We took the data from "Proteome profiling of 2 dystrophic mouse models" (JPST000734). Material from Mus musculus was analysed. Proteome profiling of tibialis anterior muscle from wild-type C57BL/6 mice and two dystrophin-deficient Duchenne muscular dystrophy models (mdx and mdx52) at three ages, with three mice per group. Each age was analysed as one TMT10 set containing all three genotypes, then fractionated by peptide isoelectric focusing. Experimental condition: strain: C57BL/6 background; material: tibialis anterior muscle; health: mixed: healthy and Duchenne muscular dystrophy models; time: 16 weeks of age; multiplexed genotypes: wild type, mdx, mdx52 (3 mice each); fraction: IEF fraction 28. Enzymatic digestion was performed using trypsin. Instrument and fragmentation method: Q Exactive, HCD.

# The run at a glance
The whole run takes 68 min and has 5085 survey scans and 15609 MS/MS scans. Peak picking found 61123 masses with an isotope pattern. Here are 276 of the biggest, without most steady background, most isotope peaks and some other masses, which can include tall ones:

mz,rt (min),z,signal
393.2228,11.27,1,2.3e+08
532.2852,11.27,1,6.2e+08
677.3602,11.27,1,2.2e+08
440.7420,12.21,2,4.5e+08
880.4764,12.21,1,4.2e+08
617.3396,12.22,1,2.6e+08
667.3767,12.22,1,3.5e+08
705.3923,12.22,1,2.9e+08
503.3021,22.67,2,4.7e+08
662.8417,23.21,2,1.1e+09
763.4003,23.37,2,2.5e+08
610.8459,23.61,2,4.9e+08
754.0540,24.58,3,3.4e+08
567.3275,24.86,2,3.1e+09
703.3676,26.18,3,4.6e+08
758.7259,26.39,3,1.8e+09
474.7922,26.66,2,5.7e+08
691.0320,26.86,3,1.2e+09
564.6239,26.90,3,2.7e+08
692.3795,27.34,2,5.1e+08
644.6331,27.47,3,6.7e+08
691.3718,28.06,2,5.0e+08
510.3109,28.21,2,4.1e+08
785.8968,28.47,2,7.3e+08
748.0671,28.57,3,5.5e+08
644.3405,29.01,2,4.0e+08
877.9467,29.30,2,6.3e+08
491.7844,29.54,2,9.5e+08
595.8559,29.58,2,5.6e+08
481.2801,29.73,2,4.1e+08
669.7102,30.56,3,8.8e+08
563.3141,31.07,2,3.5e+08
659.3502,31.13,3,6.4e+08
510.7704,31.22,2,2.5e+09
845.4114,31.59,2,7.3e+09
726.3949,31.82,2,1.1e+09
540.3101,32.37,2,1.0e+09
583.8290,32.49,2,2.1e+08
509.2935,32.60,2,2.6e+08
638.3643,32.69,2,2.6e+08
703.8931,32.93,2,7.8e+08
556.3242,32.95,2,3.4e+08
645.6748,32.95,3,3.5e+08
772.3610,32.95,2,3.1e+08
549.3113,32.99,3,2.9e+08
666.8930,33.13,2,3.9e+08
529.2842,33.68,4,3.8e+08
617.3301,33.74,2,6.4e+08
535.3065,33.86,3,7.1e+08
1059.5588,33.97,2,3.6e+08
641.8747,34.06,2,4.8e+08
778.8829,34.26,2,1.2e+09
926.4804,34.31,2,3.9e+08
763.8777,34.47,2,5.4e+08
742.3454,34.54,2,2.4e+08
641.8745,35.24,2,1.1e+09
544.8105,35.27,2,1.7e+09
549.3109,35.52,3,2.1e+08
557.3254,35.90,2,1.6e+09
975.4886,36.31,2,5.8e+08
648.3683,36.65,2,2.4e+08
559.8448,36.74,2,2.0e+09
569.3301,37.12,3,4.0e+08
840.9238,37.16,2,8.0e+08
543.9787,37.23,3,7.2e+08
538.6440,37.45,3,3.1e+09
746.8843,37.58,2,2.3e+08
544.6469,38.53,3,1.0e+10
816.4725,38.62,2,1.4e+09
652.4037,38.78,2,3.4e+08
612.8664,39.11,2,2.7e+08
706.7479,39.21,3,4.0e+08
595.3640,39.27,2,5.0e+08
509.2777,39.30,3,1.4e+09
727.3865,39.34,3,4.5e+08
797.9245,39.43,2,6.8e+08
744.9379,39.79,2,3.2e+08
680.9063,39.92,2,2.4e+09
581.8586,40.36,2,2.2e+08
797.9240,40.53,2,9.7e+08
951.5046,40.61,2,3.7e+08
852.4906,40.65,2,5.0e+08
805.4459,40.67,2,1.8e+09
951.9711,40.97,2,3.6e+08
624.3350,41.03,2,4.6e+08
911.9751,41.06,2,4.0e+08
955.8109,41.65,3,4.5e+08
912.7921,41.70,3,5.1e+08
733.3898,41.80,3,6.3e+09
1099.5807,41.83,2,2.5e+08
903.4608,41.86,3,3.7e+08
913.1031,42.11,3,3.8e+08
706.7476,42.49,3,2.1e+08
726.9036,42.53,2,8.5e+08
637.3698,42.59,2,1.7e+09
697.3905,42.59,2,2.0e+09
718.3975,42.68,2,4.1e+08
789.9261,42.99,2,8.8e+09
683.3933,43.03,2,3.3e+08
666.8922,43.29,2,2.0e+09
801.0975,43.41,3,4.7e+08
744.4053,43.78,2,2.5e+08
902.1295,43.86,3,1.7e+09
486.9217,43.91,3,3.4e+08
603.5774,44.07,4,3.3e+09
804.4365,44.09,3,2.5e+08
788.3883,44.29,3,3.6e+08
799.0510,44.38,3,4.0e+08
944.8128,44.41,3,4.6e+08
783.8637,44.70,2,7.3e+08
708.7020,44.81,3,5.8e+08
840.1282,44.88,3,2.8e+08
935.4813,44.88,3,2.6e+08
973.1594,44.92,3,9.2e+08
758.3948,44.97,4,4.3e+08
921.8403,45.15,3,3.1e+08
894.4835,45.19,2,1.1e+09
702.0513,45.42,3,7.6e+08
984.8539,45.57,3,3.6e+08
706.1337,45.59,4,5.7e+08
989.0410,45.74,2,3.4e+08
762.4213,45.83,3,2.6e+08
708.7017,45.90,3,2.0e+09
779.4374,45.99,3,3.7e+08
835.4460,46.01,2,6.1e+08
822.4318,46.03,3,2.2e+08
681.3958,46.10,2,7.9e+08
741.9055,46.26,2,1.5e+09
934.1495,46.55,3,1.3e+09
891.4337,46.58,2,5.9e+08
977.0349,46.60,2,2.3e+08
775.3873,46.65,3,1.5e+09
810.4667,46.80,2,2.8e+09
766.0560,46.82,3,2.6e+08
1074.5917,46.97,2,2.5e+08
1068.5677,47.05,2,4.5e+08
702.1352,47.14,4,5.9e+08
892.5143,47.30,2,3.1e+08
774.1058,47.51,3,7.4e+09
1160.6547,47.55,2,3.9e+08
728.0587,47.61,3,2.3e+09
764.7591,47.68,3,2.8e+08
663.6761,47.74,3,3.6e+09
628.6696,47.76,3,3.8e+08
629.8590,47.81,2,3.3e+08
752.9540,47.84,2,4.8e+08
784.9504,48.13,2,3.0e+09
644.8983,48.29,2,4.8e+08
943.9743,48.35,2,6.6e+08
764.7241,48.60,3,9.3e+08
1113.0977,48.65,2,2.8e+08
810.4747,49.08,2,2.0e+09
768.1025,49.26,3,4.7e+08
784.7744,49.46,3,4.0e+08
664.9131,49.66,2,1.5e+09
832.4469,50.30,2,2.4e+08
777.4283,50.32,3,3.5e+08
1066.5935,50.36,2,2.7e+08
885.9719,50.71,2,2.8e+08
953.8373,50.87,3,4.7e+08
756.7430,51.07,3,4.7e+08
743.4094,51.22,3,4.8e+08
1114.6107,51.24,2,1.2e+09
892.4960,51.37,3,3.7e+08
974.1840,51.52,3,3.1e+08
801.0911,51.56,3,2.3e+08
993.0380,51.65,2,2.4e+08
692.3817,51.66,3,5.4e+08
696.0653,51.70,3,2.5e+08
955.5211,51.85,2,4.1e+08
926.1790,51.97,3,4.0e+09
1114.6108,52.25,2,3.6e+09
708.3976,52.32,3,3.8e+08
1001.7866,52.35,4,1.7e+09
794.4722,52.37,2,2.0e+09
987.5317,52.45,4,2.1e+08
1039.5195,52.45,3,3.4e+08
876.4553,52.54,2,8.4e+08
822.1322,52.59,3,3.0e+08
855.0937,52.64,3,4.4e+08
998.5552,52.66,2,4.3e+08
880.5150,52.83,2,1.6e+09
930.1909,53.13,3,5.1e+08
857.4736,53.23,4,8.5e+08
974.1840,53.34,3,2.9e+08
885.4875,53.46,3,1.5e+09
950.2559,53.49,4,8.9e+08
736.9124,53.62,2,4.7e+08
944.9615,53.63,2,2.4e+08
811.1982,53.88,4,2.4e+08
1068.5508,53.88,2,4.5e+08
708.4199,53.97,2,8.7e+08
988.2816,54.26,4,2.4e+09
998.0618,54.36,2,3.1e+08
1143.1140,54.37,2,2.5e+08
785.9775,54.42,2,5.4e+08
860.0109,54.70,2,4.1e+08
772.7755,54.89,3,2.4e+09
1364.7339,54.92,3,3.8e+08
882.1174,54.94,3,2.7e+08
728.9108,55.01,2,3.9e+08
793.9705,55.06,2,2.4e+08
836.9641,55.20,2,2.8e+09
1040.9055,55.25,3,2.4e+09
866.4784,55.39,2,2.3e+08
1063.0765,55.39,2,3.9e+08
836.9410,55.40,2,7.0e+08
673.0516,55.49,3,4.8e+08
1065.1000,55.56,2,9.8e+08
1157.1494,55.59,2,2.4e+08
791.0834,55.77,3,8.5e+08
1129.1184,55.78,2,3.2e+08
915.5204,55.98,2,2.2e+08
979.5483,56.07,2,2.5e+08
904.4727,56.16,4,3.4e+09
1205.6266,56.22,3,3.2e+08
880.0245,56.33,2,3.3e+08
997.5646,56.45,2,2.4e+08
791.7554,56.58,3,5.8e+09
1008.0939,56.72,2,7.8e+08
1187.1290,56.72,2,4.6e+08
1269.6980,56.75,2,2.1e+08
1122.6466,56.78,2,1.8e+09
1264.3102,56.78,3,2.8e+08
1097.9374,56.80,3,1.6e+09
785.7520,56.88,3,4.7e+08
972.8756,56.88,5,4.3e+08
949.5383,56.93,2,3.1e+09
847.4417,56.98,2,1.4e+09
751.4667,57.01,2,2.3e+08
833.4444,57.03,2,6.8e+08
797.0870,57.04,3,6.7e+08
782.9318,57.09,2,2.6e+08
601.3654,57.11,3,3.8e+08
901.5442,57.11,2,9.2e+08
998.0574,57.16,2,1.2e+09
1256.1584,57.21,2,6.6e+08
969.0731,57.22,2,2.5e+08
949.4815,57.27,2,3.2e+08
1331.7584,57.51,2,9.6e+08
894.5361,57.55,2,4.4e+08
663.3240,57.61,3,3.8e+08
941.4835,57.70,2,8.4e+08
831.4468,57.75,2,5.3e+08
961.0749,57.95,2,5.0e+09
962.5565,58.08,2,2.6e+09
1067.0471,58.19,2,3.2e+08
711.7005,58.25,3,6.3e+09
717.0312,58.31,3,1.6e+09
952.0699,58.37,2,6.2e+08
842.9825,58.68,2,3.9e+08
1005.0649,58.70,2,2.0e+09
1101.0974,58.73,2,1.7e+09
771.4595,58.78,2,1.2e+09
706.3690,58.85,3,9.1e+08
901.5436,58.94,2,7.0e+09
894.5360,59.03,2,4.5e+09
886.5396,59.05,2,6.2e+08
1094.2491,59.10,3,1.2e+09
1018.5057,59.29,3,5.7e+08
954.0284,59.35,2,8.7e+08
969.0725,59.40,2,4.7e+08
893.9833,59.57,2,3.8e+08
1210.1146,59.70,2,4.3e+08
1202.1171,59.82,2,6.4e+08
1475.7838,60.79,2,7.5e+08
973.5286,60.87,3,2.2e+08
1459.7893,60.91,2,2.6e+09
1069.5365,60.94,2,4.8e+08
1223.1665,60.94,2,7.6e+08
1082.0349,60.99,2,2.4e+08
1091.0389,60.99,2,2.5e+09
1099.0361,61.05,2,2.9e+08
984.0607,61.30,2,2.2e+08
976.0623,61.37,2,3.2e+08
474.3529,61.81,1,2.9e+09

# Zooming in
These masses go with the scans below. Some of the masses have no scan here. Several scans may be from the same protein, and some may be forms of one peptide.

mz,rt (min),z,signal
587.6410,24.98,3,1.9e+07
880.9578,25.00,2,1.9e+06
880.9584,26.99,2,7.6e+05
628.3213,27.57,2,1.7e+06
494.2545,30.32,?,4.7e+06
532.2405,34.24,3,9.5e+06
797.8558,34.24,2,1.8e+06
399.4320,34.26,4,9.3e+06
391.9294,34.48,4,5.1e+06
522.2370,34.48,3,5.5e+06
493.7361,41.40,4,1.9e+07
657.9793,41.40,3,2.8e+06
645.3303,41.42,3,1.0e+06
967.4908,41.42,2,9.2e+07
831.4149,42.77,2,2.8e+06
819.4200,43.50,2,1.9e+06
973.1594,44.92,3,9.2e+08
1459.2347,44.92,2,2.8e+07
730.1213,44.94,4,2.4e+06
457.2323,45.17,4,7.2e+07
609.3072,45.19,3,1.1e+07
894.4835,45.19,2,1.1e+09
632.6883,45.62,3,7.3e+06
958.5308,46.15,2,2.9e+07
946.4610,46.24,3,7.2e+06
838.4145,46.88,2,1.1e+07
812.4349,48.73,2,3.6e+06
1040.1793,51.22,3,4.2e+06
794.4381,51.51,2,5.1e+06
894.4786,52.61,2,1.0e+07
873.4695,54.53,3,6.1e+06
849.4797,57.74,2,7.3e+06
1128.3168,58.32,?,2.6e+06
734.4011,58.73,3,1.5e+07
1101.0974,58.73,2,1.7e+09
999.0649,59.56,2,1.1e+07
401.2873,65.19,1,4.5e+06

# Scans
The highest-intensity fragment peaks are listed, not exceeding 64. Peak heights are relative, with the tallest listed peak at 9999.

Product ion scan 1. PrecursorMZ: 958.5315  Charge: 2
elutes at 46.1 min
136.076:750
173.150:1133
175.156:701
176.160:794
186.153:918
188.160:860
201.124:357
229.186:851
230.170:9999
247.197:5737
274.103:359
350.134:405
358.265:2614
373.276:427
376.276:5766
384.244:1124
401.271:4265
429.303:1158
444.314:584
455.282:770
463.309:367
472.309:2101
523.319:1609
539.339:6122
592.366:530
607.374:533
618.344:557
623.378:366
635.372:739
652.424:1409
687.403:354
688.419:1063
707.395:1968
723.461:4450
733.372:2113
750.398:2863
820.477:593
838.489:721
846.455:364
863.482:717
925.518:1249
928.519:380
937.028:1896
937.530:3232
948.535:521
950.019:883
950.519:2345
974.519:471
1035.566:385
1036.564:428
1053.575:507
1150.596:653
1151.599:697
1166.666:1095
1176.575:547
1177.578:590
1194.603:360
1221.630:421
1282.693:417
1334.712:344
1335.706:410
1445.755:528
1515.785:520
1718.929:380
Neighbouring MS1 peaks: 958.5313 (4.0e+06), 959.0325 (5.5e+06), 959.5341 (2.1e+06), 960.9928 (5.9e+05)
Top candidate: K(+229.16)AYDLQSDNLYK(+229.16)
Assignment confidence: 90%
Alternative assignments: (+229.16)-KAYDLQSDNLYK(+229.16) [5%]
Localization is not certain.
Source protein: Nebulin (Neb, A0A571BF58)
Peak identities (best match): y1 (376.276); y2 (539.339); y3 (652.424); b2 (429.303); b3 (592.366); b4 (707.395); b5 (820.477); b6 (948.535); b7 (1035.566); b8 (1150.596); y1-H2O (358.265); y5-H2O (863.482); y6-H2O (950.519); p-NH3++ (950.019); int AYD (350.134); Imm-Y (136.076); whole tag (230.170); b7 isotope (1036.564); b8 isotope (1151.599)

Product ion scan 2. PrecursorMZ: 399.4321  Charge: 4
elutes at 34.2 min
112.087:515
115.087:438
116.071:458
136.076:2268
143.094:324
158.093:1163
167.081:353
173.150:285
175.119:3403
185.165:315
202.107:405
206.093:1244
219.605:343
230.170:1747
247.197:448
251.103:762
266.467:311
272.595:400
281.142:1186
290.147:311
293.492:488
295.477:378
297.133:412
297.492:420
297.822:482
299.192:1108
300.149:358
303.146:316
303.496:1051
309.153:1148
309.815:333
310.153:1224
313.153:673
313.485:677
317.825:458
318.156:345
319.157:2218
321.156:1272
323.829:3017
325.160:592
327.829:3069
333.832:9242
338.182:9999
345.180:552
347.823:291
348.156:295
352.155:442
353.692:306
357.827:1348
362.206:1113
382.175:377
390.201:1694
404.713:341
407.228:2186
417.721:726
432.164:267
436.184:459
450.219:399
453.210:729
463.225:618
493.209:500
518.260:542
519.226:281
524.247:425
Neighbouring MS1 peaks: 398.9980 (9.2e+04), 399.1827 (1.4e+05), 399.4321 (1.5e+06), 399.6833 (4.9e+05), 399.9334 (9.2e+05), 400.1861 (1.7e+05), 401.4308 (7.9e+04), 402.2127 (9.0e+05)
Top candidate: (+229.16)-C(+57.02)QTLVSDADYR + a calcium ion in place of two protons (+37.947 Da) (site open)
Assignment confidence: 90%
Alternative assignments: -
Source protein: Nebulin (Neb, A0A571BF58)
Peak identities: y1 (175.119); y2 (338.182); y3 (453.210); y4 (524.247); y7++ (432.164); b1 (390.201); b2 (518.260); y1-NH3 (158.093); y2-NH3 (321.156); y3-NH3 (436.184); a1 (362.206); Imm-R-NH3 (112.087); Imm-Y (136.076); whole tag (230.170)

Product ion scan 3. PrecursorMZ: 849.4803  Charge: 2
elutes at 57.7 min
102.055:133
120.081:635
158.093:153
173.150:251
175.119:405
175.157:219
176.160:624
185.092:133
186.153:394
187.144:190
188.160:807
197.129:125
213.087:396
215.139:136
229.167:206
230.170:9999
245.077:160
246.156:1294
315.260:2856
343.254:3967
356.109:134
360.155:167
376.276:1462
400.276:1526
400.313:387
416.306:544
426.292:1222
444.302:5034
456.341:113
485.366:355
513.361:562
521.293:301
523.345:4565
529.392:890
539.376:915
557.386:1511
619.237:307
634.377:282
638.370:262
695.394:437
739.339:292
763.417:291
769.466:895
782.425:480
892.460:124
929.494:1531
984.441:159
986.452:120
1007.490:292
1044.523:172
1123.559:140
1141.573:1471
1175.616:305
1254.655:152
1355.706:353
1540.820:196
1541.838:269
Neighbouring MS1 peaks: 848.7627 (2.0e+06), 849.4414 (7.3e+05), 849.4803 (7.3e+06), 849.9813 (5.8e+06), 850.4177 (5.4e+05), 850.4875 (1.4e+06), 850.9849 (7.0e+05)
Top candidate: (+229.16)-ITLPDFSGDFK(+229.16)
Assignment confidence: 99%
Alternative assignments: -
Source protein: Lipopolysaccharide-binding protein (Lbp, Q61805)
Peak identities: y1 (376.276); y2 (523.345); y3 (638.370); y4 (695.394); y5 (782.425); y6 (929.494); y7 (1044.523); y8 (1141.573); y9 (1254.655); y10 (1355.706); b1 (343.254); b2 (444.302); b3 (557.386); b5 (769.466); b9 (1175.616); y8-H2O (1123.559); b2-H2O (426.292); b3-H2O (539.376); a1 (315.260); a2 (416.306); a3 (529.392); int PD-CO (185.092); int TL-CO (187.144); int TL-H2O (197.129); int PD (213.087); int TL (215.139); int PDF (360.155); int PDFSGD (619.237); Imm-F (120.081); whole tag (230.170)

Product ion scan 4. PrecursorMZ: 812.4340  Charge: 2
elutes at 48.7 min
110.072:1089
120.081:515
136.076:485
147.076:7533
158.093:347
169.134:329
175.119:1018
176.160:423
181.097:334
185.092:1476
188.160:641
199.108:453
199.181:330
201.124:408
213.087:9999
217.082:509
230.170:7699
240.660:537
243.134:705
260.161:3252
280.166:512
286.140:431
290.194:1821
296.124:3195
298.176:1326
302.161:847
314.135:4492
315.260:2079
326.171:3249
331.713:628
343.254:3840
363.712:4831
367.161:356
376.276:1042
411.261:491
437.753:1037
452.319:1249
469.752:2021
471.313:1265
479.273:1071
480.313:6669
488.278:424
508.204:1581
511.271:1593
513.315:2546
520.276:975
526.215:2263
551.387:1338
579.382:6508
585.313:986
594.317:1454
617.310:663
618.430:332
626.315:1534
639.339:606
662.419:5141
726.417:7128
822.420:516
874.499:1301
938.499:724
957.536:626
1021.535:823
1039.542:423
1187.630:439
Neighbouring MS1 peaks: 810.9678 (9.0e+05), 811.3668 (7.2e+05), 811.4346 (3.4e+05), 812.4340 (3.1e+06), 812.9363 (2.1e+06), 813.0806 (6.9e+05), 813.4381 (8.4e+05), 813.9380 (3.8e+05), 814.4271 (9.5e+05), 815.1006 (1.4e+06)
Top candidate: (+229.16)-IHVM(+15.99)PDTPDILQ
Assignment confidence: 99%
Alternative assignments: -
Source protein: Nebulin (Neb, A0A571BF58)
Peak identities: y1 (147.076); y2 (260.161); b1 (343.254); b2 (480.313); b3 (579.382); b4 (726.417); b6 (938.499); b6++ (469.752); b7 (1039.542); b7++ (520.276); b9++ (626.315); y2-NH3 (243.134); b4-CH4SO (662.419); b6-CH4SO (874.499); b7-H2O (1021.535); b7-H2O++ (511.271); b9-CH4SO (1187.630); b9-H2O++ (617.310); a1 (315.260); a2 (452.319); a3 (551.387); int TP-H2O (181.097); int PD-CO (185.092); int TP (199.108); int PD (213.087); int DT (217.082); int PDT-H2O (296.124); int PDT (314.135); int PDI (326.171); int PDTPD (526.215); Imm-H (110.072); whole tag (230.170)

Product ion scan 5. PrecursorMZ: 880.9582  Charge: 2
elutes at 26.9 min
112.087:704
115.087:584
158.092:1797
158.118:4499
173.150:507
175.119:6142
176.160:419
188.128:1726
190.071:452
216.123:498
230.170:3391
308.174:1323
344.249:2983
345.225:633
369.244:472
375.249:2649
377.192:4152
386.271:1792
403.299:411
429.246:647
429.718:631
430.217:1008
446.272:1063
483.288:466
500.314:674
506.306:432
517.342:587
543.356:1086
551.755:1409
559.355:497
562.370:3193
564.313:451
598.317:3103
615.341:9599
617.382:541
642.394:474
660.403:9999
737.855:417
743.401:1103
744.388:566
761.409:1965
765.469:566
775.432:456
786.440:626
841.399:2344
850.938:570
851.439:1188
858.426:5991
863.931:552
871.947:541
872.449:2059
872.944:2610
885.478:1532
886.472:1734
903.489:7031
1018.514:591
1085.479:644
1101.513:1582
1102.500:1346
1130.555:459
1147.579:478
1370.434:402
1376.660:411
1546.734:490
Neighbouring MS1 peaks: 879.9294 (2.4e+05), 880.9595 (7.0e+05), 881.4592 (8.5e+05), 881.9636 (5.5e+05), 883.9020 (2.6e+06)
Top candidate: (+229.16)-RNDQDQDTITGLR
Assignment confidence: 99%
Alternative assignments: -
Source protein: Nebulin (Neb, A0A571BF58)
Peak identities: y1 (175.119); y3 (345.225); y4 (446.272); y5 (559.355); y6 (660.403); y7 (775.432); y8 (903.489); y9 (1018.514); b1 (386.271); b2 (500.314); b3 (615.341); b4 (743.401); b5 (858.426); b7 (1101.513); y1-NH3 (158.092); y4-NH3 (429.246); y6-H2O (642.394); y8-H2O (885.478); b2-NH3 (483.288); b3-NH3 (598.317); b5-NH3 (841.399); p-H2O++ (871.947); p-NH3++ (872.449); Imm-R-NH3 (112.087); whole tag (230.170); p-NH3++ isotope (872.944)

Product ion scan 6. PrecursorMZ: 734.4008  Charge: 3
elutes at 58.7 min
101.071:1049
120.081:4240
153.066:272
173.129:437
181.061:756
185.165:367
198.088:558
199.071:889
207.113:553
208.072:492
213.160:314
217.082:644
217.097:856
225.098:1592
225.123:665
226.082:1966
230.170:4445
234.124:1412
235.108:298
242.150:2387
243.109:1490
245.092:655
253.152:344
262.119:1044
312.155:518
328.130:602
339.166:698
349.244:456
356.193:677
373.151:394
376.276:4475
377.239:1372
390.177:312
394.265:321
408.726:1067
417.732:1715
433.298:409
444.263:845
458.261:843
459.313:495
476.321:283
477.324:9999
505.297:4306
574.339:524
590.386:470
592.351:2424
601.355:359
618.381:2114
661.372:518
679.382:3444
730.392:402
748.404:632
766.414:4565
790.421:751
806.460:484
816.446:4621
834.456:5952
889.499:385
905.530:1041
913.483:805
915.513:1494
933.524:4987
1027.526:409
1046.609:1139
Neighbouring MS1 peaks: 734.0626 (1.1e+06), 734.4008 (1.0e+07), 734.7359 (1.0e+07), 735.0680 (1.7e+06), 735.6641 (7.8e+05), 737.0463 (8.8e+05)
Top candidate: (+229.16)-FQLDTVLQNFSSDTK(+229.16)
Assignment confidence: 99%
Alternative assignments: -
Source protein: Nebulin (Neb, A0A571BF58)
Peak identities: y1 (376.276); y2 (477.324); y3 (592.351); y4 (679.382); y5 (766.414); y6 (913.483); y7 (1027.526); b1 (377.239); b2 (505.297); b3 (618.381); b5 (834.456); b6 (933.524); b7 (1046.609); y2-H2O (459.313); y3-H2O (574.339); y4-H2O (661.372); y5-H2O (748.404); b3-NH3 (601.355); b5-H2O (816.446); b6-H2O (915.513); a1 (349.244); a3 (590.386); a5 (806.460); a6 (905.530); int VL-CO (185.165); int DT-H2O (199.071); int FS-CO (207.113); int VL (213.160); int DT (217.082); int FS-H2O (217.097); int NF-CO (234.124); int FS (235.108); int QL (242.150); int QN (243.109); int NF (262.119); int LQN (356.193); int QNF (390.177); Imm-Q (101.071); Imm-F (120.081); whole tag (230.170)

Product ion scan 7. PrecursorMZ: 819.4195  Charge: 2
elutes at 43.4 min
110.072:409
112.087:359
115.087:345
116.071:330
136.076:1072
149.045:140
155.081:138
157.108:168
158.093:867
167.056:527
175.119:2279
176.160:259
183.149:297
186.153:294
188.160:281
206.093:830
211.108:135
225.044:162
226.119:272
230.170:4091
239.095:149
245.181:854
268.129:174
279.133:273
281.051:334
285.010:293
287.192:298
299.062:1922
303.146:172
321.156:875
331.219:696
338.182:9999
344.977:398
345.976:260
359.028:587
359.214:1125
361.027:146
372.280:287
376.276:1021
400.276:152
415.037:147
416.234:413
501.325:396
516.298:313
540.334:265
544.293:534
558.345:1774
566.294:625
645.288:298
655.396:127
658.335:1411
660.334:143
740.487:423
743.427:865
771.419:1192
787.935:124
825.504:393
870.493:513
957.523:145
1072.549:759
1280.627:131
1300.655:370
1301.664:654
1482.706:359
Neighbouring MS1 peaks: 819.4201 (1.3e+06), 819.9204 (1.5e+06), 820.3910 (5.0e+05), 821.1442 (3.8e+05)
Top candidate: (+229.16)-EGQNLVSDIDYR
Assignment confidence: 99%
Alternative assignments: -
Source protein: Nebulin (Neb, A0A571BF58)
Peak identities: y1 (175.119); y2 (338.182); y4 (566.294); b1 (359.214); b2 (416.234); b3 (544.293); b4 (658.335); b5 (771.419); b6 (870.493); b7 (957.523); b8 (1072.549); b10 (1300.655); y1-H2O (157.108); y1-NH3 (158.093); y2-NH3 (321.156); a1 (331.219); a3 (516.298); a5 (743.427); Imm-R-NH3 (112.087); Imm-Y (136.076); whole tag (230.170)

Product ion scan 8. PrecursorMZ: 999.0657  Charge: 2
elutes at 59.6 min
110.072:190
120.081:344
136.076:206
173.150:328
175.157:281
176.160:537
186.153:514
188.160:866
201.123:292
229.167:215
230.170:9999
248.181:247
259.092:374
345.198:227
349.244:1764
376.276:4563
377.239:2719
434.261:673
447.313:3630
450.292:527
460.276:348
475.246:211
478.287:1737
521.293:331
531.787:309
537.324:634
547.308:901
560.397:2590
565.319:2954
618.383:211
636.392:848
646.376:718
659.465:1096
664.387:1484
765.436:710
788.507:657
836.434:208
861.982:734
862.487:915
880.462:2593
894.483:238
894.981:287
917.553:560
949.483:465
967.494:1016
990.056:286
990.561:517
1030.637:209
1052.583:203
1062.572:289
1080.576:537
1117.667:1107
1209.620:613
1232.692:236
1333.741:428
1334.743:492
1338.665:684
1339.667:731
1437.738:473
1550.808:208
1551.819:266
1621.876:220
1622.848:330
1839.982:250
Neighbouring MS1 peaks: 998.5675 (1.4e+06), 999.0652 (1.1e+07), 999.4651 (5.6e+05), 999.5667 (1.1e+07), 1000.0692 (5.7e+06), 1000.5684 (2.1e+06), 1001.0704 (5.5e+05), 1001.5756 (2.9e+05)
Top candidate: (+229.16)-FTSVTDSLEQ(+0.98)VLAK(+229.16)
Assignment confidence: 99%
Alternative assignments: -
Source protein: Nebulin (Neb, A0A571BF58)
Peak identities: y1 (376.276); y2 (447.313); y3 (560.397); y4 (659.465); y5 (788.507); y6 (917.553); y7 (1030.637); y8 (1117.667); y9 (1232.692); y10 (1333.741); b1 (377.239); b2 (478.287); b3 (565.319); b4 (664.387); b5 (765.436); b6 (880.462); b7 (967.494); b8 (1080.576); b9 (1209.620); b10 (1338.665); b11 (1437.738); b12 (1550.808); b2-H2O (460.276); b3-H2O (547.308); b4-H2O (646.376); b7-H2O (949.483); b8-H2O (1062.572); a1 (349.244); a2 (450.292); a3 (537.324); a4 (636.392); a8 (1052.583); p-H2O++ (990.056); int VT (201.123); int EQ(+0.98) (259.092); Imm-F (120.081); whole tag (230.170); p-H2O++ isotope (990.561); y10 isotope (1334.743); b10 isotope (1339.667); b12 isotope (1551.819)

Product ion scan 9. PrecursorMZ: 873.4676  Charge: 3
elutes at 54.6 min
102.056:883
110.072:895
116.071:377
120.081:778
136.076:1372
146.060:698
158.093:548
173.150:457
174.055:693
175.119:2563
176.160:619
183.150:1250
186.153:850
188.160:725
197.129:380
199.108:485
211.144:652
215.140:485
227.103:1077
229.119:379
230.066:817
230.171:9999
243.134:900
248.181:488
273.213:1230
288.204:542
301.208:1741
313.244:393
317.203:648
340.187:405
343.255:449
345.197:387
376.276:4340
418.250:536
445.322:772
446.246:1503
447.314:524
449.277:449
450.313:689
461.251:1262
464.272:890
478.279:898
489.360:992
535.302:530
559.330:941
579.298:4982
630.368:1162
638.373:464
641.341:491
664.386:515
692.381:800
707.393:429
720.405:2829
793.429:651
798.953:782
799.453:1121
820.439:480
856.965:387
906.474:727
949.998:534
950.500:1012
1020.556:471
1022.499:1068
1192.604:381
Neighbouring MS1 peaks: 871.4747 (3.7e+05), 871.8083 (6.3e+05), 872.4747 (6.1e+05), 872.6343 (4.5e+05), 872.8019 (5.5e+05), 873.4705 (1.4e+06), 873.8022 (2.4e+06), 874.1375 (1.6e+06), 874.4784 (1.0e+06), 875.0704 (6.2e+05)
Top candidate: (+229.16)-AYDLQSDAVYK(+229.16)ADLEW(+3.99)LR
Assignment confidence: 90%
Alternative assignments: -
Source protein: Nebulin (Neb, A0A571BF58)
Peak identities: y1 (175.119); y2 (288.204); y3 (478.279); y5 (720.405); y7 (906.474); y11++ (798.953); y15++ (1020.556); b1 (301.208); b2 (464.272); b3 (579.298); b4 (692.381); b5 (820.439); b7 (1022.499); b9 (1192.604); b11++ (856.965); b13++ (949.998); y1-NH3 (158.093); y3-NH3 (461.251); a1 (273.213); a4 (664.386); int YK(+229.16)AD (707.393); Imm-E (102.056); Imm-Y (136.076); whole tag (230.171); y11++ isotope (799.453); b13++ isotope (950.500)

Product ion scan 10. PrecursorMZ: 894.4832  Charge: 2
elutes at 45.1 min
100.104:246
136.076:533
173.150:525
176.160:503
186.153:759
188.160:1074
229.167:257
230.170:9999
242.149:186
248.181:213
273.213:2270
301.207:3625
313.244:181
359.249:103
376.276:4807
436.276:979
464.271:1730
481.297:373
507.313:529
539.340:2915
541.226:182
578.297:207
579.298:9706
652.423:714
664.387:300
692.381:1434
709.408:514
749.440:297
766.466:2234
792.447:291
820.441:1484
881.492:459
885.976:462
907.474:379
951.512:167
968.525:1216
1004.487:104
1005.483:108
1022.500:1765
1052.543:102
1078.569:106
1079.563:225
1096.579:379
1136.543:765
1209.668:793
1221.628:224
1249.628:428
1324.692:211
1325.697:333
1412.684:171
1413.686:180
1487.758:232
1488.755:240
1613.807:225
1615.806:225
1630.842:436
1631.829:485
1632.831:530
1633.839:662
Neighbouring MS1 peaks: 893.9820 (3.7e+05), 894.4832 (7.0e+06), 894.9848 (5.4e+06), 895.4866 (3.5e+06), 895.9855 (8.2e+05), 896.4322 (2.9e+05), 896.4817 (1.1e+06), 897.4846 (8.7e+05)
Against scan 1, this peptide measures about 128.10 Da lighter. Shared peaks include scan 1's y1, y2 and y3. Moved by the same mass: scan 1's b2 to 301.207 (b1 here), b3 to 464.271 (b2 here), b4 to 579.298 (b3 here), b5 to 692.381 (b4 here), b6 to 820.441 (b5 here).
Top candidate: (+229.16)-AYDLQSDNLYK(+229.16)
Assignment confidence: 99%
Alternative assignments: -
Source protein: Nebulin (Neb, A0A571BF58)
Peak identities: y1 (376.276); y2 (539.340); y3 (652.423); y4 (766.466); y5 (881.492); y6 (968.525); y7 (1096.579); y8 (1209.668); y9 (1324.692); y10 (1487.758); b1 (301.207); b2 (464.271); b3 (579.298); b4 (692.381); b5 (820.441); b6 (907.474); b7 (1022.500); b8 (1136.543); b9 (1249.628); b10 (1412.684); y1-NH3 (359.249); y4-NH3 (749.440); y7-H2O (1078.569); y7-NH3 (1079.563); b7-H2O (1004.487); a1 (273.213); a2 (436.276); a4 (664.387); a5 (792.447); a9 (1221.628); p-NH3++ (885.976); int LQ (242.149); Imm-Y (136.076); whole tag (230.170); b7-H2O isotope (1005.483); y9 isotope (1325.697); b10 isotope (1413.686); y10 isotope (1488.755)

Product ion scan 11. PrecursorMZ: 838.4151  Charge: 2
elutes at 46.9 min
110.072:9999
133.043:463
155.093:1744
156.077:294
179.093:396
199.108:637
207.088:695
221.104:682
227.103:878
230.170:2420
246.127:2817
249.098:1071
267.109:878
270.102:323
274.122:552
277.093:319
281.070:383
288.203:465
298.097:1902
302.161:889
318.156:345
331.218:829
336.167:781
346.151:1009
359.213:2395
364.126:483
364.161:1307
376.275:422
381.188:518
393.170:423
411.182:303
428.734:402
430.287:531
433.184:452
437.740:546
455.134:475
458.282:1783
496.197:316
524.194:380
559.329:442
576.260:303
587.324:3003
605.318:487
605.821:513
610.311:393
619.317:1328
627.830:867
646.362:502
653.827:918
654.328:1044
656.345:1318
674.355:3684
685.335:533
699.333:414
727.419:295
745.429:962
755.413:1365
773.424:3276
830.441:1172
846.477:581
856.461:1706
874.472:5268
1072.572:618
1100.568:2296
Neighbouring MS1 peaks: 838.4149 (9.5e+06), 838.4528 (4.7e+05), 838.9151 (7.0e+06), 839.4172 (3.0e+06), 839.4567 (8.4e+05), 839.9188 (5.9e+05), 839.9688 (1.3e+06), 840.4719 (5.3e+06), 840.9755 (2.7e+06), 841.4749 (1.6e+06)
Top candidate: (+229.16)-EVESVTPEHC(+57.02)IF
Assignment confidence: 99%
Alternative assignments: -
Source protein: Trifunctional enzyme subunit alpha, mitochondrial (Hadha, Q8BMS1)
Peak identities: y4 (576.260); b1 (359.213); b2 (458.282); b3 (587.324); b4 (674.355); b5 (773.424); b6 (874.472); b8 (1100.568); b9++ (619.317); b10++ (699.333); b4-H2O (656.345); b5-H2O (755.413); b6-H2O (856.461); b9-H2O++ (610.311); a1 (331.218); a2 (430.287); a3 (559.329); a4 (646.362); a5 (745.429); a6 (846.477); a8 (1072.572); int TP (199.108); int PE (227.103); int C(+57.02)I-CO (246.127); int EH-H2O (249.098); int EH (267.109); int HC(+57.02)-CO (270.102); int C(+57.02)I (274.122); int HC(+57.02) (298.097); int PEH-H2O (346.151); int PEH (364.161); int HC(+57.02)I (411.182); int PEHC(+57.02) (524.194); Imm-H (110.072); Imm-C(cam) (133.043); whole tag (230.170)

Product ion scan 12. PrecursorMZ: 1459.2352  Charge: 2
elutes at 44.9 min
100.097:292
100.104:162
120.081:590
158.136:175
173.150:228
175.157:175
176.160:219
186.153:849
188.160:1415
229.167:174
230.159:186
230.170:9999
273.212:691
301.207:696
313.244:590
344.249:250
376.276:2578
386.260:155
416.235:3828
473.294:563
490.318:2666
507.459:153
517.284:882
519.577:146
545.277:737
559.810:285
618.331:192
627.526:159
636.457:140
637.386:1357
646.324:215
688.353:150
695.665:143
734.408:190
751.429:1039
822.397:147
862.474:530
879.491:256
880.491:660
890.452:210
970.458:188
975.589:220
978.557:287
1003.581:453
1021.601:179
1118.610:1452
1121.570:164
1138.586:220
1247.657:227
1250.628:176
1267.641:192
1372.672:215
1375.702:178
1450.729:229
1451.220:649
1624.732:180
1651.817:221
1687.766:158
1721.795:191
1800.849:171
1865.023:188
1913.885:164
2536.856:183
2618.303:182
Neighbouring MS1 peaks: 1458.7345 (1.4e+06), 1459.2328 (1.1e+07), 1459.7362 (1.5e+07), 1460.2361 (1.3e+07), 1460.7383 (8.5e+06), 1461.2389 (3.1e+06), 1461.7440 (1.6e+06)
Top candidate: (+229.16)-ADETK(+229.16)DEQFEQC(+57.02)VQNFNK(+229.16)
Assignment confidence: 99%
Alternative assignments: -
Source protein: Myc box-dependent-interacting protein 1 (Bin1, O08539)
Peak identities: y1 (376.276); y2 (490.318); y3 (637.386); y4 (751.429); y5 (879.491); y6 (978.557); y7 (1138.586); b1 (301.207); b2 (416.235); b3 (545.277); b4 (646.324); b5 (1003.581); b6 (1118.610); b7 (1247.657); b8 (1375.702); b10 (1651.817); b11++ (890.452); b12++ (970.458); y2-NH3 (473.294); y4-NH3 (734.408); y7-NH3 (1121.570); a1 (273.212); a3 (517.284); a4 (618.331); a5 (975.589); p-NH3++ (1450.729); Imm-F (120.081); whole tag (230.170); p-NH3++ isotope (1451.220)

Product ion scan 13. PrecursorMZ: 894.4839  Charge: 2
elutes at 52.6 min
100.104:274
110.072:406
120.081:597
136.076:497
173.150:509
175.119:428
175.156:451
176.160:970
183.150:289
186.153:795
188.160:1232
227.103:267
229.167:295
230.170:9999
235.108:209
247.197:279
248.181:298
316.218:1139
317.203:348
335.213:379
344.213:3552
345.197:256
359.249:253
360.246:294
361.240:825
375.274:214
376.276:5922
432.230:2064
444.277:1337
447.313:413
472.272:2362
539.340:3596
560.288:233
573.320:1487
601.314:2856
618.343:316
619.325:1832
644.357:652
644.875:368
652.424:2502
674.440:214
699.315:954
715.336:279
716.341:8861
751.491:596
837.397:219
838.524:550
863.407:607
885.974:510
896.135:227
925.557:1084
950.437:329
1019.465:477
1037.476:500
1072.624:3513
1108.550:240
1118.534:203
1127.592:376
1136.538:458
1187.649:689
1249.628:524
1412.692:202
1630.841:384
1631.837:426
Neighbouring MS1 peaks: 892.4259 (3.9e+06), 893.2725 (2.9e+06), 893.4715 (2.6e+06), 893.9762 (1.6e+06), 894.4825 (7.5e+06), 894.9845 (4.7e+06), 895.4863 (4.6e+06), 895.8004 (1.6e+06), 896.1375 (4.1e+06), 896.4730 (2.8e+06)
Top candidate: (+229.16)-NQEN(+0.98)FSSVLYK(+229.16)
Assignment confidence: 99%
Alternative assignments: -
Source protein: Nebulin (Neb, A0A571BF58)
Peak identities: y1 (376.276); y2 (539.340); y3 (652.424); y4 (751.491); y5 (838.524); y6 (925.557); y7 (1072.624); y8 (1187.649); b1 (344.213); b2 (472.272); b3 (601.314); b4 (716.341); b5 (863.407); b6 (950.437); b7 (1037.476); b8 (1136.538); b9 (1249.628); b10 (1412.692); y1-NH3 (359.249); b4-NH3 (699.315); b7-H2O (1019.465); b8-H2O (1118.534); a1 (316.218); a2 (444.277); a3 (573.320); a8 (1108.550); p-NH3++ (885.974); int FS (235.108); Imm-F (120.081); Imm-Y (136.076); whole tag (230.170)

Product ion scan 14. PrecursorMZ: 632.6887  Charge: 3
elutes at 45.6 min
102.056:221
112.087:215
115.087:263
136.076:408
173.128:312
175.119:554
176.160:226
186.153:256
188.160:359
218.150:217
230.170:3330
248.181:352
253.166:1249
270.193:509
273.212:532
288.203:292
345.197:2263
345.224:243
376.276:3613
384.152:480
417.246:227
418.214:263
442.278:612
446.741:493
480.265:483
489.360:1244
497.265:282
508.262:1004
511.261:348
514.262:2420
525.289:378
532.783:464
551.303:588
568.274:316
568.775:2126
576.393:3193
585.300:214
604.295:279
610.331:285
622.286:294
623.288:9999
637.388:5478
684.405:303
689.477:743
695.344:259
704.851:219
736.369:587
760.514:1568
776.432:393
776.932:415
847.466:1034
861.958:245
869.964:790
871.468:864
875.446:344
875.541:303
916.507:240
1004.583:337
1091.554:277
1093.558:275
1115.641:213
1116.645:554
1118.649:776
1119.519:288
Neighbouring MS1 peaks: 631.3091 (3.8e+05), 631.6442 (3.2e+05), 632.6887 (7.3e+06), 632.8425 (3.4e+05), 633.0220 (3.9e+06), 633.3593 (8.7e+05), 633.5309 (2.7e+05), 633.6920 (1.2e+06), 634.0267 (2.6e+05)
Top candidate: (+229.16)-DYDLREDAISIK(+229.16)
Assignment confidence: 99%
Alternative assignments: -
Source protein: Nebulin (Neb, A0A571BF58)
Peak identities: y1 (376.276); y2 (489.360); y3 (576.393); y4 (689.477); y5 (760.514); y6 (875.541); y7 (1004.583); y9++ (637.388); y11++ (776.432); b1 (345.197); b2 (508.262); b3 (623.288); b4 (736.369); b5++ (446.741); b6++ (511.261); b7++ (568.775); b8++ (604.295); b5-NH3 (875.446); b7-NH3 (1119.519); b10-H2O++ (695.344); a2 (480.265); int LR (270.193); int DLRE (514.262); Imm-E (102.056); Imm-R-NH3 (112.087); Imm-Y (136.076); whole tag (230.170); y11++ isotope (776.932)

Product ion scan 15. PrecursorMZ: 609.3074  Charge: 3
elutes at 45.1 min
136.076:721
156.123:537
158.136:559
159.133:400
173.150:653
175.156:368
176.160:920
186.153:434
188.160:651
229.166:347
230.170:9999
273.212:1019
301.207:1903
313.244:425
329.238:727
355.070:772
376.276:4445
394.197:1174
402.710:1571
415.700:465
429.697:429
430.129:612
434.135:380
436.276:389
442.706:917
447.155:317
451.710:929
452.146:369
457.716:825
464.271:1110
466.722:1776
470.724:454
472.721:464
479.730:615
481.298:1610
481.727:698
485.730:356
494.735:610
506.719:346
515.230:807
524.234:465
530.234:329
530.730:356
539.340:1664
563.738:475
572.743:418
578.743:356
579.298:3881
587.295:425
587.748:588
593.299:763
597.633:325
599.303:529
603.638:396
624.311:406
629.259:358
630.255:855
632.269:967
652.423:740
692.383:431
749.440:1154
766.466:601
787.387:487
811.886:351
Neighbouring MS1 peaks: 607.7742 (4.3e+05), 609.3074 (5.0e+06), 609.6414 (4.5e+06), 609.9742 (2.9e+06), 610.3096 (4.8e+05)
Against scan 10, this peptide measures about 37.95 Da heavier. Shared peaks include scan 10's b1, b2, b3, b4, y1, y2, y3 and y4.
Top candidate: (+229.16)-AYDLQSDNLYK(+229.16) + a calcium ion in place of two protons (+37.947 Da) (site open)
Assignment confidence: 90%
Alternative assignments: -
Source protein: Nebulin (Neb, A0A571BF58)
Peak identities: y1 (376.276); y2 (539.340); y3 (652.423); y4 (766.466); y8++ (624.311); b1 (301.207); b2 (464.271); b3 (579.298); b4 (692.383); y4-NH3 (749.440); y5-NH3++ (451.710); y6-H2O++ (494.735); a1 (273.212); a2 (436.276); Imm-Y (136.076); whole tag (230.170)

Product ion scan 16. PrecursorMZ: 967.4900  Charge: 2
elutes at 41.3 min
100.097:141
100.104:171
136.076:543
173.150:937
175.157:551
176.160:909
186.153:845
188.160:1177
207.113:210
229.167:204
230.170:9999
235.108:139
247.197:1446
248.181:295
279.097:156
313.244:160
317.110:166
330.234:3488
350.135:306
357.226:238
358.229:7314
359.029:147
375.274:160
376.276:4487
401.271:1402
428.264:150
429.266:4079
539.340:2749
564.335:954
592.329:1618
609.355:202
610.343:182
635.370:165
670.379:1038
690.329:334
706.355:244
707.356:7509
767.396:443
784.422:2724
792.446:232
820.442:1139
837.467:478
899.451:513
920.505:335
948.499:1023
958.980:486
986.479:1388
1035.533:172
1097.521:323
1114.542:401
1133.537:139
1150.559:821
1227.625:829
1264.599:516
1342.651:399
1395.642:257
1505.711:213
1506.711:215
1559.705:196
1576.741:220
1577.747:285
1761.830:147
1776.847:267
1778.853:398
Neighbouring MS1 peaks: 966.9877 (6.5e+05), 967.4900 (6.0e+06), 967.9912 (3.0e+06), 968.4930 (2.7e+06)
Top candidate: (+229.16)-QAYDLQSDNMYK(+229.16)
Assignment confidence: 99%
Alternative assignments: -
Source protein: Nebulin (Neb, A0A571BF58)
Peak identities: y1 (376.276); y2 (539.340); y3 (670.379); y4 (784.422); y5 (899.451); y6 (986.479); y7 (1114.542); y8 (1227.625); y9 (1342.651); y10 (1505.711); y11 (1576.741); b1 (358.229); b2 (429.266); b3 (592.329); b4 (707.356); b5 (820.442); b6 (948.499); b7 (1035.533); b8 (1150.559); b9 (1264.599); b10 (1395.642); y4-NH3 (767.396); y7-NH3 (1097.521); b4-NH3 (690.329); b8-NH3 (1133.537); a1 (330.234); a2 (401.271); a3 (564.335); a5 (792.446); a6 (920.505); p-NH3++ (958.980); int AY-CO (207.113); int AY (235.108); int YD (279.097); int SDN (317.110); int AYD (350.135); Imm-Y (136.076); whole tag (230.170); y10 isotope (1506.711); y11 isotope (1577.747)

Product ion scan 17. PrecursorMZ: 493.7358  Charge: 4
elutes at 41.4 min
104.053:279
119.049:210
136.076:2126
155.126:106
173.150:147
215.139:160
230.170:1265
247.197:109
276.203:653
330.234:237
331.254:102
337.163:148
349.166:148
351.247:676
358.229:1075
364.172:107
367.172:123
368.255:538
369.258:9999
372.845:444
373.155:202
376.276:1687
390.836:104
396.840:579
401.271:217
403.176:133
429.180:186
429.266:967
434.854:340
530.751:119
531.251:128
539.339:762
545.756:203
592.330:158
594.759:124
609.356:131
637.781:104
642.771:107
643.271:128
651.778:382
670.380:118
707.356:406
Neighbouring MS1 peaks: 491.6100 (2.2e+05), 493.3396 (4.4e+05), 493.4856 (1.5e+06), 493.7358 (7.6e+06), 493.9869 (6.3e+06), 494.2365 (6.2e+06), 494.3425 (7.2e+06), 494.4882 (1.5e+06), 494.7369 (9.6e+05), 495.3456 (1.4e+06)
Relative to scan 16, the neutral mass is about 37.95 Da heavier. Shared peaks include scan 16's b1, b2, b3, b4, y1, y2 and y3.
Top candidate: (+229.16)-QAYDLQSDNMYK(+229.16) with a calcium ion in place of two protons (+37.947 Da) (unlocalised)
Assignment confidence: 90%
Alternative assignments: -
Source protein: Nebulin (Neb, A0A571BF58)
Peak identities: y1 (376.276); y2 (539.339); y3 (670.380); b1 (358.229); b2 (429.266); b3 (592.330); b4 (707.356); a1 (330.234); a2 (401.271); Imm-M (104.053); Imm-Y (136.076); whole tag (230.170)

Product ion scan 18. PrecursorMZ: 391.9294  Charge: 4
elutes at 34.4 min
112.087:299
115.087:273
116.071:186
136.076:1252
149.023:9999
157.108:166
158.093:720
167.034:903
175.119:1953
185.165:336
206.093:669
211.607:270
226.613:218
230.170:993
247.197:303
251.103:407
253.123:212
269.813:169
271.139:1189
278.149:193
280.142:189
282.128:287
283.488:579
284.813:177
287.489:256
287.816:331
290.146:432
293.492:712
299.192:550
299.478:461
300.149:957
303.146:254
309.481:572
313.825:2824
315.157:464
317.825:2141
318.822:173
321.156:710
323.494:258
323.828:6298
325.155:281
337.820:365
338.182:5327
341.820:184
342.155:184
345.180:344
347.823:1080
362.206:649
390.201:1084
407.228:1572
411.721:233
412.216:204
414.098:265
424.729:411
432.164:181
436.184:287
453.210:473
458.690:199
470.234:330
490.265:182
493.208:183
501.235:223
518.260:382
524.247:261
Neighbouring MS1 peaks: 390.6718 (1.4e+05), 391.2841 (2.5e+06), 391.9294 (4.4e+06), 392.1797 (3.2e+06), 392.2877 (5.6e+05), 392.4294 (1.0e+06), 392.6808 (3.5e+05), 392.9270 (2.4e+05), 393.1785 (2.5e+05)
Top candidate: (+229.16)-C(+57.02)QALVSDADYR with a calcium ion in place of two protons (+37.947 Da) (unlocalised)
Assignment confidence: 90%
Alternative assignments: -
Source protein: Nebulin (Neb, A0A571BF58)
Peak identities: y1 (175.119); y2 (338.182); y3 (453.210); y4 (524.247); y7++ (432.164); b1 (390.201); b2 (518.260); y1-H2O (157.108); y1-NH3 (158.093); y2-NH3 (321.156); y3-NH3 (436.184); b2-NH3 (501.235); a1 (362.206); a2 (490.265); Imm-R-NH3 (112.087); Imm-Y (136.076); whole tag (230.170)

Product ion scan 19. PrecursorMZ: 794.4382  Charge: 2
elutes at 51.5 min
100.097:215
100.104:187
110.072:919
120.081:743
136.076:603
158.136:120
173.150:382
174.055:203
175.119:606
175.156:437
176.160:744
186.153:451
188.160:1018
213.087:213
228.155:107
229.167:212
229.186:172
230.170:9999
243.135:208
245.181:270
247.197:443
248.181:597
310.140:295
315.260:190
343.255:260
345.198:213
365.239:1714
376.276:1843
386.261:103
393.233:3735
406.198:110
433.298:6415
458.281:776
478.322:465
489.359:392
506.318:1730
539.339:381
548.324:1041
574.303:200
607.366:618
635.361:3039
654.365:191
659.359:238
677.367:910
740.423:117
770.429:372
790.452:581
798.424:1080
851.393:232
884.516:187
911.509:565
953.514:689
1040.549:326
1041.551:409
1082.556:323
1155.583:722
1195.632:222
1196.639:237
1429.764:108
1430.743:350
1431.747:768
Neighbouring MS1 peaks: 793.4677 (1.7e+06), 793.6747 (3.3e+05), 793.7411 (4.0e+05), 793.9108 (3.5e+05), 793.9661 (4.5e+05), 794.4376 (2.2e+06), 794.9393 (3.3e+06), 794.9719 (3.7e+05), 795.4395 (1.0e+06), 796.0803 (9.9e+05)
Top candidate: (+229.16)-YLEYLEDGK(+229.16)
Assignment confidence: 99%
Alternative assignments: -
Source protein: WD repeat-containing protein 26 (Wdr26, Q8C6G8)
Peak identities: y1 (376.276); y2 (433.298); y3 (548.324); y4 (677.367); y5 (790.452); y6 (953.514); y7 (1082.556); y8 (1195.632); b1 (393.233); b2 (506.318); b3 (635.361); b4 (798.424); b5 (911.509); b6 (1040.549); b7 (1155.583); y4-H2O (659.359); a1 (365.239); a2 (478.322); a3 (607.366); a4 (770.429); int LE (243.135); int LEY (406.198); Imm-Y (136.076); whole tag (230.170); b6 isotope (1041.551); y8 isotope (1196.639)

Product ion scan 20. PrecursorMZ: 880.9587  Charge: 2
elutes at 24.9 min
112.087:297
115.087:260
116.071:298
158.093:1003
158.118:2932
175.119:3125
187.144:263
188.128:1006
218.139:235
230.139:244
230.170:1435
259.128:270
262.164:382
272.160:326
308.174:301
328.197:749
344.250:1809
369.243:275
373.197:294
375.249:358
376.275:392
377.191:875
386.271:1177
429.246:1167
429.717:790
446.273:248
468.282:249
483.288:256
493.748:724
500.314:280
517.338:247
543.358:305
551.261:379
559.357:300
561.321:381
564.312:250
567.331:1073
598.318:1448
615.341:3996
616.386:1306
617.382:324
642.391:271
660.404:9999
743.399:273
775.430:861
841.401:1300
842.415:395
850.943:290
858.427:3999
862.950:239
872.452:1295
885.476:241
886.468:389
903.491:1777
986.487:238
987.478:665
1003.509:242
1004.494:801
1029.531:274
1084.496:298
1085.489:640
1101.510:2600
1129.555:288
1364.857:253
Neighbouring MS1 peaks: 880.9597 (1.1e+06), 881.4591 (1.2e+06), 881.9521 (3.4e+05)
Same precursor as scan 5, but 2 min earlier. Shared peaks include scan 5's b5, b7, y1, y4, y5, y6, y7 and y8.
Top candidate: (+229.16)-RNDQDQDTITGLR
Assignment confidence: 99%
Alternative assignments: -
Source protein: Nebulin (Neb, A0A571BF58)
Peak identities: y1 (175.119); y4 (446.273); y5 (559.357); y6 (660.404); y7 (775.430); y8 (903.491); b1 (386.271); b2 (500.314); b3 (615.341); b4 (743.399); b5 (858.427); b6 (986.487); b6++ (493.748); b7 (1101.510); b7++ (551.261); y1-NH3 (158.093); y3-NH3 (328.197); y4-NH3 (429.246); y6-H2O (642.391); y8-H2O (885.476); y8-NH3 (886.468); y10-NH3 (1129.555); b2-NH3 (483.288); b3-NH3 (598.318); b5-NH3 (841.401); b7-NH3 (1084.496); p-NH3++ (872.452); int ITG (272.160); Imm-R-NH3 (112.087); whole tag (230.170)

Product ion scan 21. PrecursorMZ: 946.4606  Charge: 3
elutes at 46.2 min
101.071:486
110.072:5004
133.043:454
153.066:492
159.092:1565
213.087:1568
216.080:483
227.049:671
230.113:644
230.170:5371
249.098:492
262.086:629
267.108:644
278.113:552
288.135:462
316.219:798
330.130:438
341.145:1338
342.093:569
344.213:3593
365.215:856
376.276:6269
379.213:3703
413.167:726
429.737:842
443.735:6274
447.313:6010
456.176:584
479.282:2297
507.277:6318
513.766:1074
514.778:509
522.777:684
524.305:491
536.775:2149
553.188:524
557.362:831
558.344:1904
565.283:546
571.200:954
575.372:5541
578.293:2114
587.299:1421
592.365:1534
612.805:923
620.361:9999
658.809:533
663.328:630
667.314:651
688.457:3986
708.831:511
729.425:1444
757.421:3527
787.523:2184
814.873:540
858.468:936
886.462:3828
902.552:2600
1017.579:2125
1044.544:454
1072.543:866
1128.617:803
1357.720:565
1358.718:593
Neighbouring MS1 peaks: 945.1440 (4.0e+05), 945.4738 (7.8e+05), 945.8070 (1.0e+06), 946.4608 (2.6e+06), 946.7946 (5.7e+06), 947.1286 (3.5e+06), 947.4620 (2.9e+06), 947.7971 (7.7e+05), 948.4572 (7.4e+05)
Top candidate: (+229.16)-NYLHEWTC(+57.02)M(+15.99)PDQN(+0.98)DVIQAK(+229.16)
Assignment confidence: 98%
Alternative assignments: -
Source protein: Nebulin (Neb, A0A571BF58)
Peak identities: y1 (376.276); y2 (447.313); y3 (575.372); y4 (688.457); y5 (787.523); y6 (902.552); y7 (1017.579); y10 (1357.720); b1 (344.213); b2 (507.277); b3 (620.361); b4 (757.421); b4++ (379.213); b5 (886.462); b5++ (443.735); b6 (1072.543); b6++ (536.775); b7++ (587.299); b8++ (667.314); y3-H2O (557.362); y3-NH3 (558.344); y8-NH3 (1128.617); b7-H2O++ (578.293); a1 (316.219); a2 (479.282); a3 (592.365); a4 (729.425); a5 (858.468); a6 (1044.544); int PD (213.087); int HE-H2O (249.098); int TC(+57.02) (262.086); int HE (267.108); int WT (288.135); int N(+0.98)DV (330.130); int PDQ (341.145); int PDQN(+0.98) (456.176); int PDQN(+0.98)D (571.200); Imm-Q (101.071); Imm-H (110.072); Imm-C(cam) (133.043); Imm-W (159.092); whole tag (230.170); y10 isotope (1358.718)

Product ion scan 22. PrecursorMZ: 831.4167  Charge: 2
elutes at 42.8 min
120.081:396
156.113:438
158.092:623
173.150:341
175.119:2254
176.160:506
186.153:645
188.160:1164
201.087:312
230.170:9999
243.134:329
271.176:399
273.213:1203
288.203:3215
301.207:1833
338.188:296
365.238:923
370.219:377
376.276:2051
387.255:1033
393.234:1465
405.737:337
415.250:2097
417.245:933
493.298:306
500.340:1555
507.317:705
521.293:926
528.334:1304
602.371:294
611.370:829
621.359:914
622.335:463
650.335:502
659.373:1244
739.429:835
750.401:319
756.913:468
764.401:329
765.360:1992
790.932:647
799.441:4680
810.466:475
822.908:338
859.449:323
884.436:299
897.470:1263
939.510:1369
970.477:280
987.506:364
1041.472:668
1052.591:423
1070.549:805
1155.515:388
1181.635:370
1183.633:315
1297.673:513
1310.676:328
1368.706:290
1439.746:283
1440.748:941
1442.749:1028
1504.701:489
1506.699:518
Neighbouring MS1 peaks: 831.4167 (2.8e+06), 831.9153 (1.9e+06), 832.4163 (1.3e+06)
Top candidate: (+229.16)-YQEDFENMK(+229.16)
Assignment confidence: 99%
Alternative assignments: -
Source protein: Nebulin (Neb, A0A571BF58)
Peak identities: y1 (376.276); y2 (507.317); y3 (621.359); y4 (750.401); y5 (897.470); b1 (393.234); b2 (521.293); b3 (650.335); b4 (765.360); b6 (1041.472); b7 (1155.515); a1 (365.238); a2 (493.298); a3 (622.335); p-NH3++ (822.908); Imm-F (120.081); whole tag (230.170)
Probable second peptide in the scan: (+229.16)-ANLM(+15.99)QAEIEELR, charge 2, m/z 831.44; its peaks: y1 (175.119); y2 (288.203); b2 (415.250); y3 (417.245); b3 (528.334); y5 (659.373); y7 (859.449); y8 (987.506)

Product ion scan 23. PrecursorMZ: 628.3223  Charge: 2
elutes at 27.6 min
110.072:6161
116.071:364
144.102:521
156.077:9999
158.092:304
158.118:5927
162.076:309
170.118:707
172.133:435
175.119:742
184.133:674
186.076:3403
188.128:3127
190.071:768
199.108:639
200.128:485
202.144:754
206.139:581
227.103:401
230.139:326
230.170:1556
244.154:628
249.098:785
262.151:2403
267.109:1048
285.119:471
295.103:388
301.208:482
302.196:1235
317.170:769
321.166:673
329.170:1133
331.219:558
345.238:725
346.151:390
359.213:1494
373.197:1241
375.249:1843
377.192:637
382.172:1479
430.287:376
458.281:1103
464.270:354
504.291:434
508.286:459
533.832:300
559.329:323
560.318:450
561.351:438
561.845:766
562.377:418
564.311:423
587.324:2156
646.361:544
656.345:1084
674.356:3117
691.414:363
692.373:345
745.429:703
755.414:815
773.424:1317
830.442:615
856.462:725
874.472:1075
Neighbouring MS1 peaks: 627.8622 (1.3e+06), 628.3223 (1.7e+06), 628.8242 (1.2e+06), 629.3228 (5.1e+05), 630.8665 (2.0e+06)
Compared with scan 11, the neutral mass is about 420.19 Da lighter. Shared peaks include that scan's b1, b2, b3, b4, b5 and b6. Moved by the same mass: scan 11's y4 to 156.077 (y1 here).
Top candidate: (+229.16)-EVESVTPEH
Assignment confidence: 99%
Alternative assignments: -
Source protein: Trifunctional enzyme subunit alpha, mitochondrial (Hadha, Q8BMS1)
Peak identities: y1 (156.077); y2 (285.119); y3 (382.172); b1 (359.213); b2 (458.281); b3 (587.324); b4 (674.356); b5 (773.424); b6 (874.472); y2-H2O (267.109); b4-H2O (656.345); b5-H2O (755.414); b6-H2O (856.462); a1 (331.219); a2 (430.287); a3 (559.329); a4 (646.361); a5 (745.429); int TP (199.108); int PE (227.103); Imm-H (110.072); whole tag (230.170)

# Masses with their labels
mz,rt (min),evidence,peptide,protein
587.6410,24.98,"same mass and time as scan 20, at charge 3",(+229.16)-RNDQDQDTITGLR,Neb
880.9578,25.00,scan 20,(+229.16)-RNDQDQDTITGLR,Neb
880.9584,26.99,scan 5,(+229.16)-RNDQDQDTITGLR,Neb
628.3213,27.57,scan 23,(+229.16)-EVESVTPEH,Hadha
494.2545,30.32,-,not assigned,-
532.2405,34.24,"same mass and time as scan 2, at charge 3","(+229.16)-C(+57.02)QTLVSDADYR, carrying a calcium ion in place of two protons (+37.947 Da) at an undetermined site",Neb
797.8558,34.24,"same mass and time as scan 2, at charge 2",(+229.16)-C(+57.02)QTLVSDADYR with a calcium ion in place of two protons (+37.947 Da) (unlocalised),Neb
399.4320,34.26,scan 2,"(+229.16)-C(+57.02)QTLVSDADYR plus a calcium ion in place of two protons (+37.947 Da), site not determined",Neb
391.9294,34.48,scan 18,"(+229.16)-C(+57.02)QALVSDADYR and a calcium ion in place of two protons (+37.947 Da), position not fixed by the fragments",Neb
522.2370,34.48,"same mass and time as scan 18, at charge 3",(+229.16)-C(+57.02)QALVSDADYR with a calcium ion in place of two protons (+37.947 Da); the site is not settled,Neb
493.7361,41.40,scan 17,"(+229.16)-QAYDLQSDNMYK(+229.16), carrying a calcium ion in place of two protons (+37.947 Da) at an undetermined site",Neb
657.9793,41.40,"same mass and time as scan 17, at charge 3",(+229.16)-QAYDLQSDNMYK(+229.16) + a calcium ion in place of two protons (+37.947 Da) (site open),Neb
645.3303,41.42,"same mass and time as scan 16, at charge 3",(+229.16)-QAYDLQSDNMYK(+229.16),Neb
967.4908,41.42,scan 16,(+229.16)-QAYDLQSDNMYK(+229.16),Neb
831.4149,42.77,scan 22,(+229.16)-YQEDFENMK(+229.16),Neb
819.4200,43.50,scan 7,(+229.16)-EGQNLVSDIDYR,Neb
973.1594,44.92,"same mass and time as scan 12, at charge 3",(+229.16)-ADETK(+229.16)DEQFEQC(+57.02)VQNFNK(+229.16),Bin1
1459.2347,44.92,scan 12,(+229.16)-ADETK(+229.16)DEQFEQC(+57.02)VQNFNK(+229.16),Bin1
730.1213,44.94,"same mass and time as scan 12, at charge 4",(+229.16)-ADETK(+229.16)DEQFEQC(+57.02)VQNFNK(+229.16),Bin1
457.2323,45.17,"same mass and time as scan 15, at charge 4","(+229.16)-AYDLQSDNLYK(+229.16) and a calcium ion in place of two protons (+37.947 Da), position not fixed by the fragments",Neb
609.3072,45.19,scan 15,(+229.16)-AYDLQSDNLYK(+229.16) + a calcium ion in place of two protons (+37.947 Da) (site open),Neb
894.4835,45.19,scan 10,(+229.16)-AYDLQSDNLYK(+229.16),Neb
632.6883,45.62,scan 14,(+229.16)-DYDLREDAISIK(+229.16),Neb
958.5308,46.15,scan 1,K(+229.16)AYDLQSDNLYK(+229.16) (site uncertain),Neb
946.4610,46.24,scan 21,(+229.16)-NYLHEWTC(+57.02)M(+15.99)PDQN(+0.98)DVIQAK(+229.16),Neb
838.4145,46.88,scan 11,(+229.16)-EVESVTPEHC(+57.02)IF,Hadha
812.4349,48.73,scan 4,(+229.16)-IHVM(+15.99)PDTPDILQ,Neb
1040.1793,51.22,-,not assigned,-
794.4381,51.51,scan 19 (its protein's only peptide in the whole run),(+229.16)-YLEYLEDGK(+229.16),Wdr26 (rests on one peptide)
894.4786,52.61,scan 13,(+229.16)-NQEN(+0.98)FSSVLYK(+229.16),Neb
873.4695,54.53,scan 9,(+229.16)-AYDLQSDAVYK(+229.16)ADLEW(+3.99)LR,Neb
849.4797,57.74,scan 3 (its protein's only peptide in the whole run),(+229.16)-ITLPDFSGDFK(+229.16),Lbp (rests on one peptide)
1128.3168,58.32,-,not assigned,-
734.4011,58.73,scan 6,(+229.16)-FQLDTVLQNFSSDTK(+229.16),Neb
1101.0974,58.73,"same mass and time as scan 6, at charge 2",(+229.16)-FQLDTVLQNFSSDTK(+229.16),Neb
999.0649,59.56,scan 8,(+229.16)-FTSVTDSLEQ(+0.98)VLAK(+229.16),Neb
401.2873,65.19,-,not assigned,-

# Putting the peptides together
- Scans 1, 2, 4, 5, 6, 7, 8, 9, 10, 13, 14, 15, 16, 17, 18, 20, 21 and 22: 15 peptides of Nebulin (Neb, A0A571BF58). These scans cover residues 307-315, 402-416, 2243-2254, 2367-2377, 2610-2620, 2883-2894, 2937-2950, 3612-3623, 3856-3873, 3979-3990, 4807-4825, 5037-5048, 6997-7007 and 7339-7351 of its 7523 residues.
- Scans 11 and 23: 2 peptides of Trifunctional enzyme subunit alpha, mitochondrial (Hadha, Q8BMS1). These scans cover residues 461-472 of its 763 residues.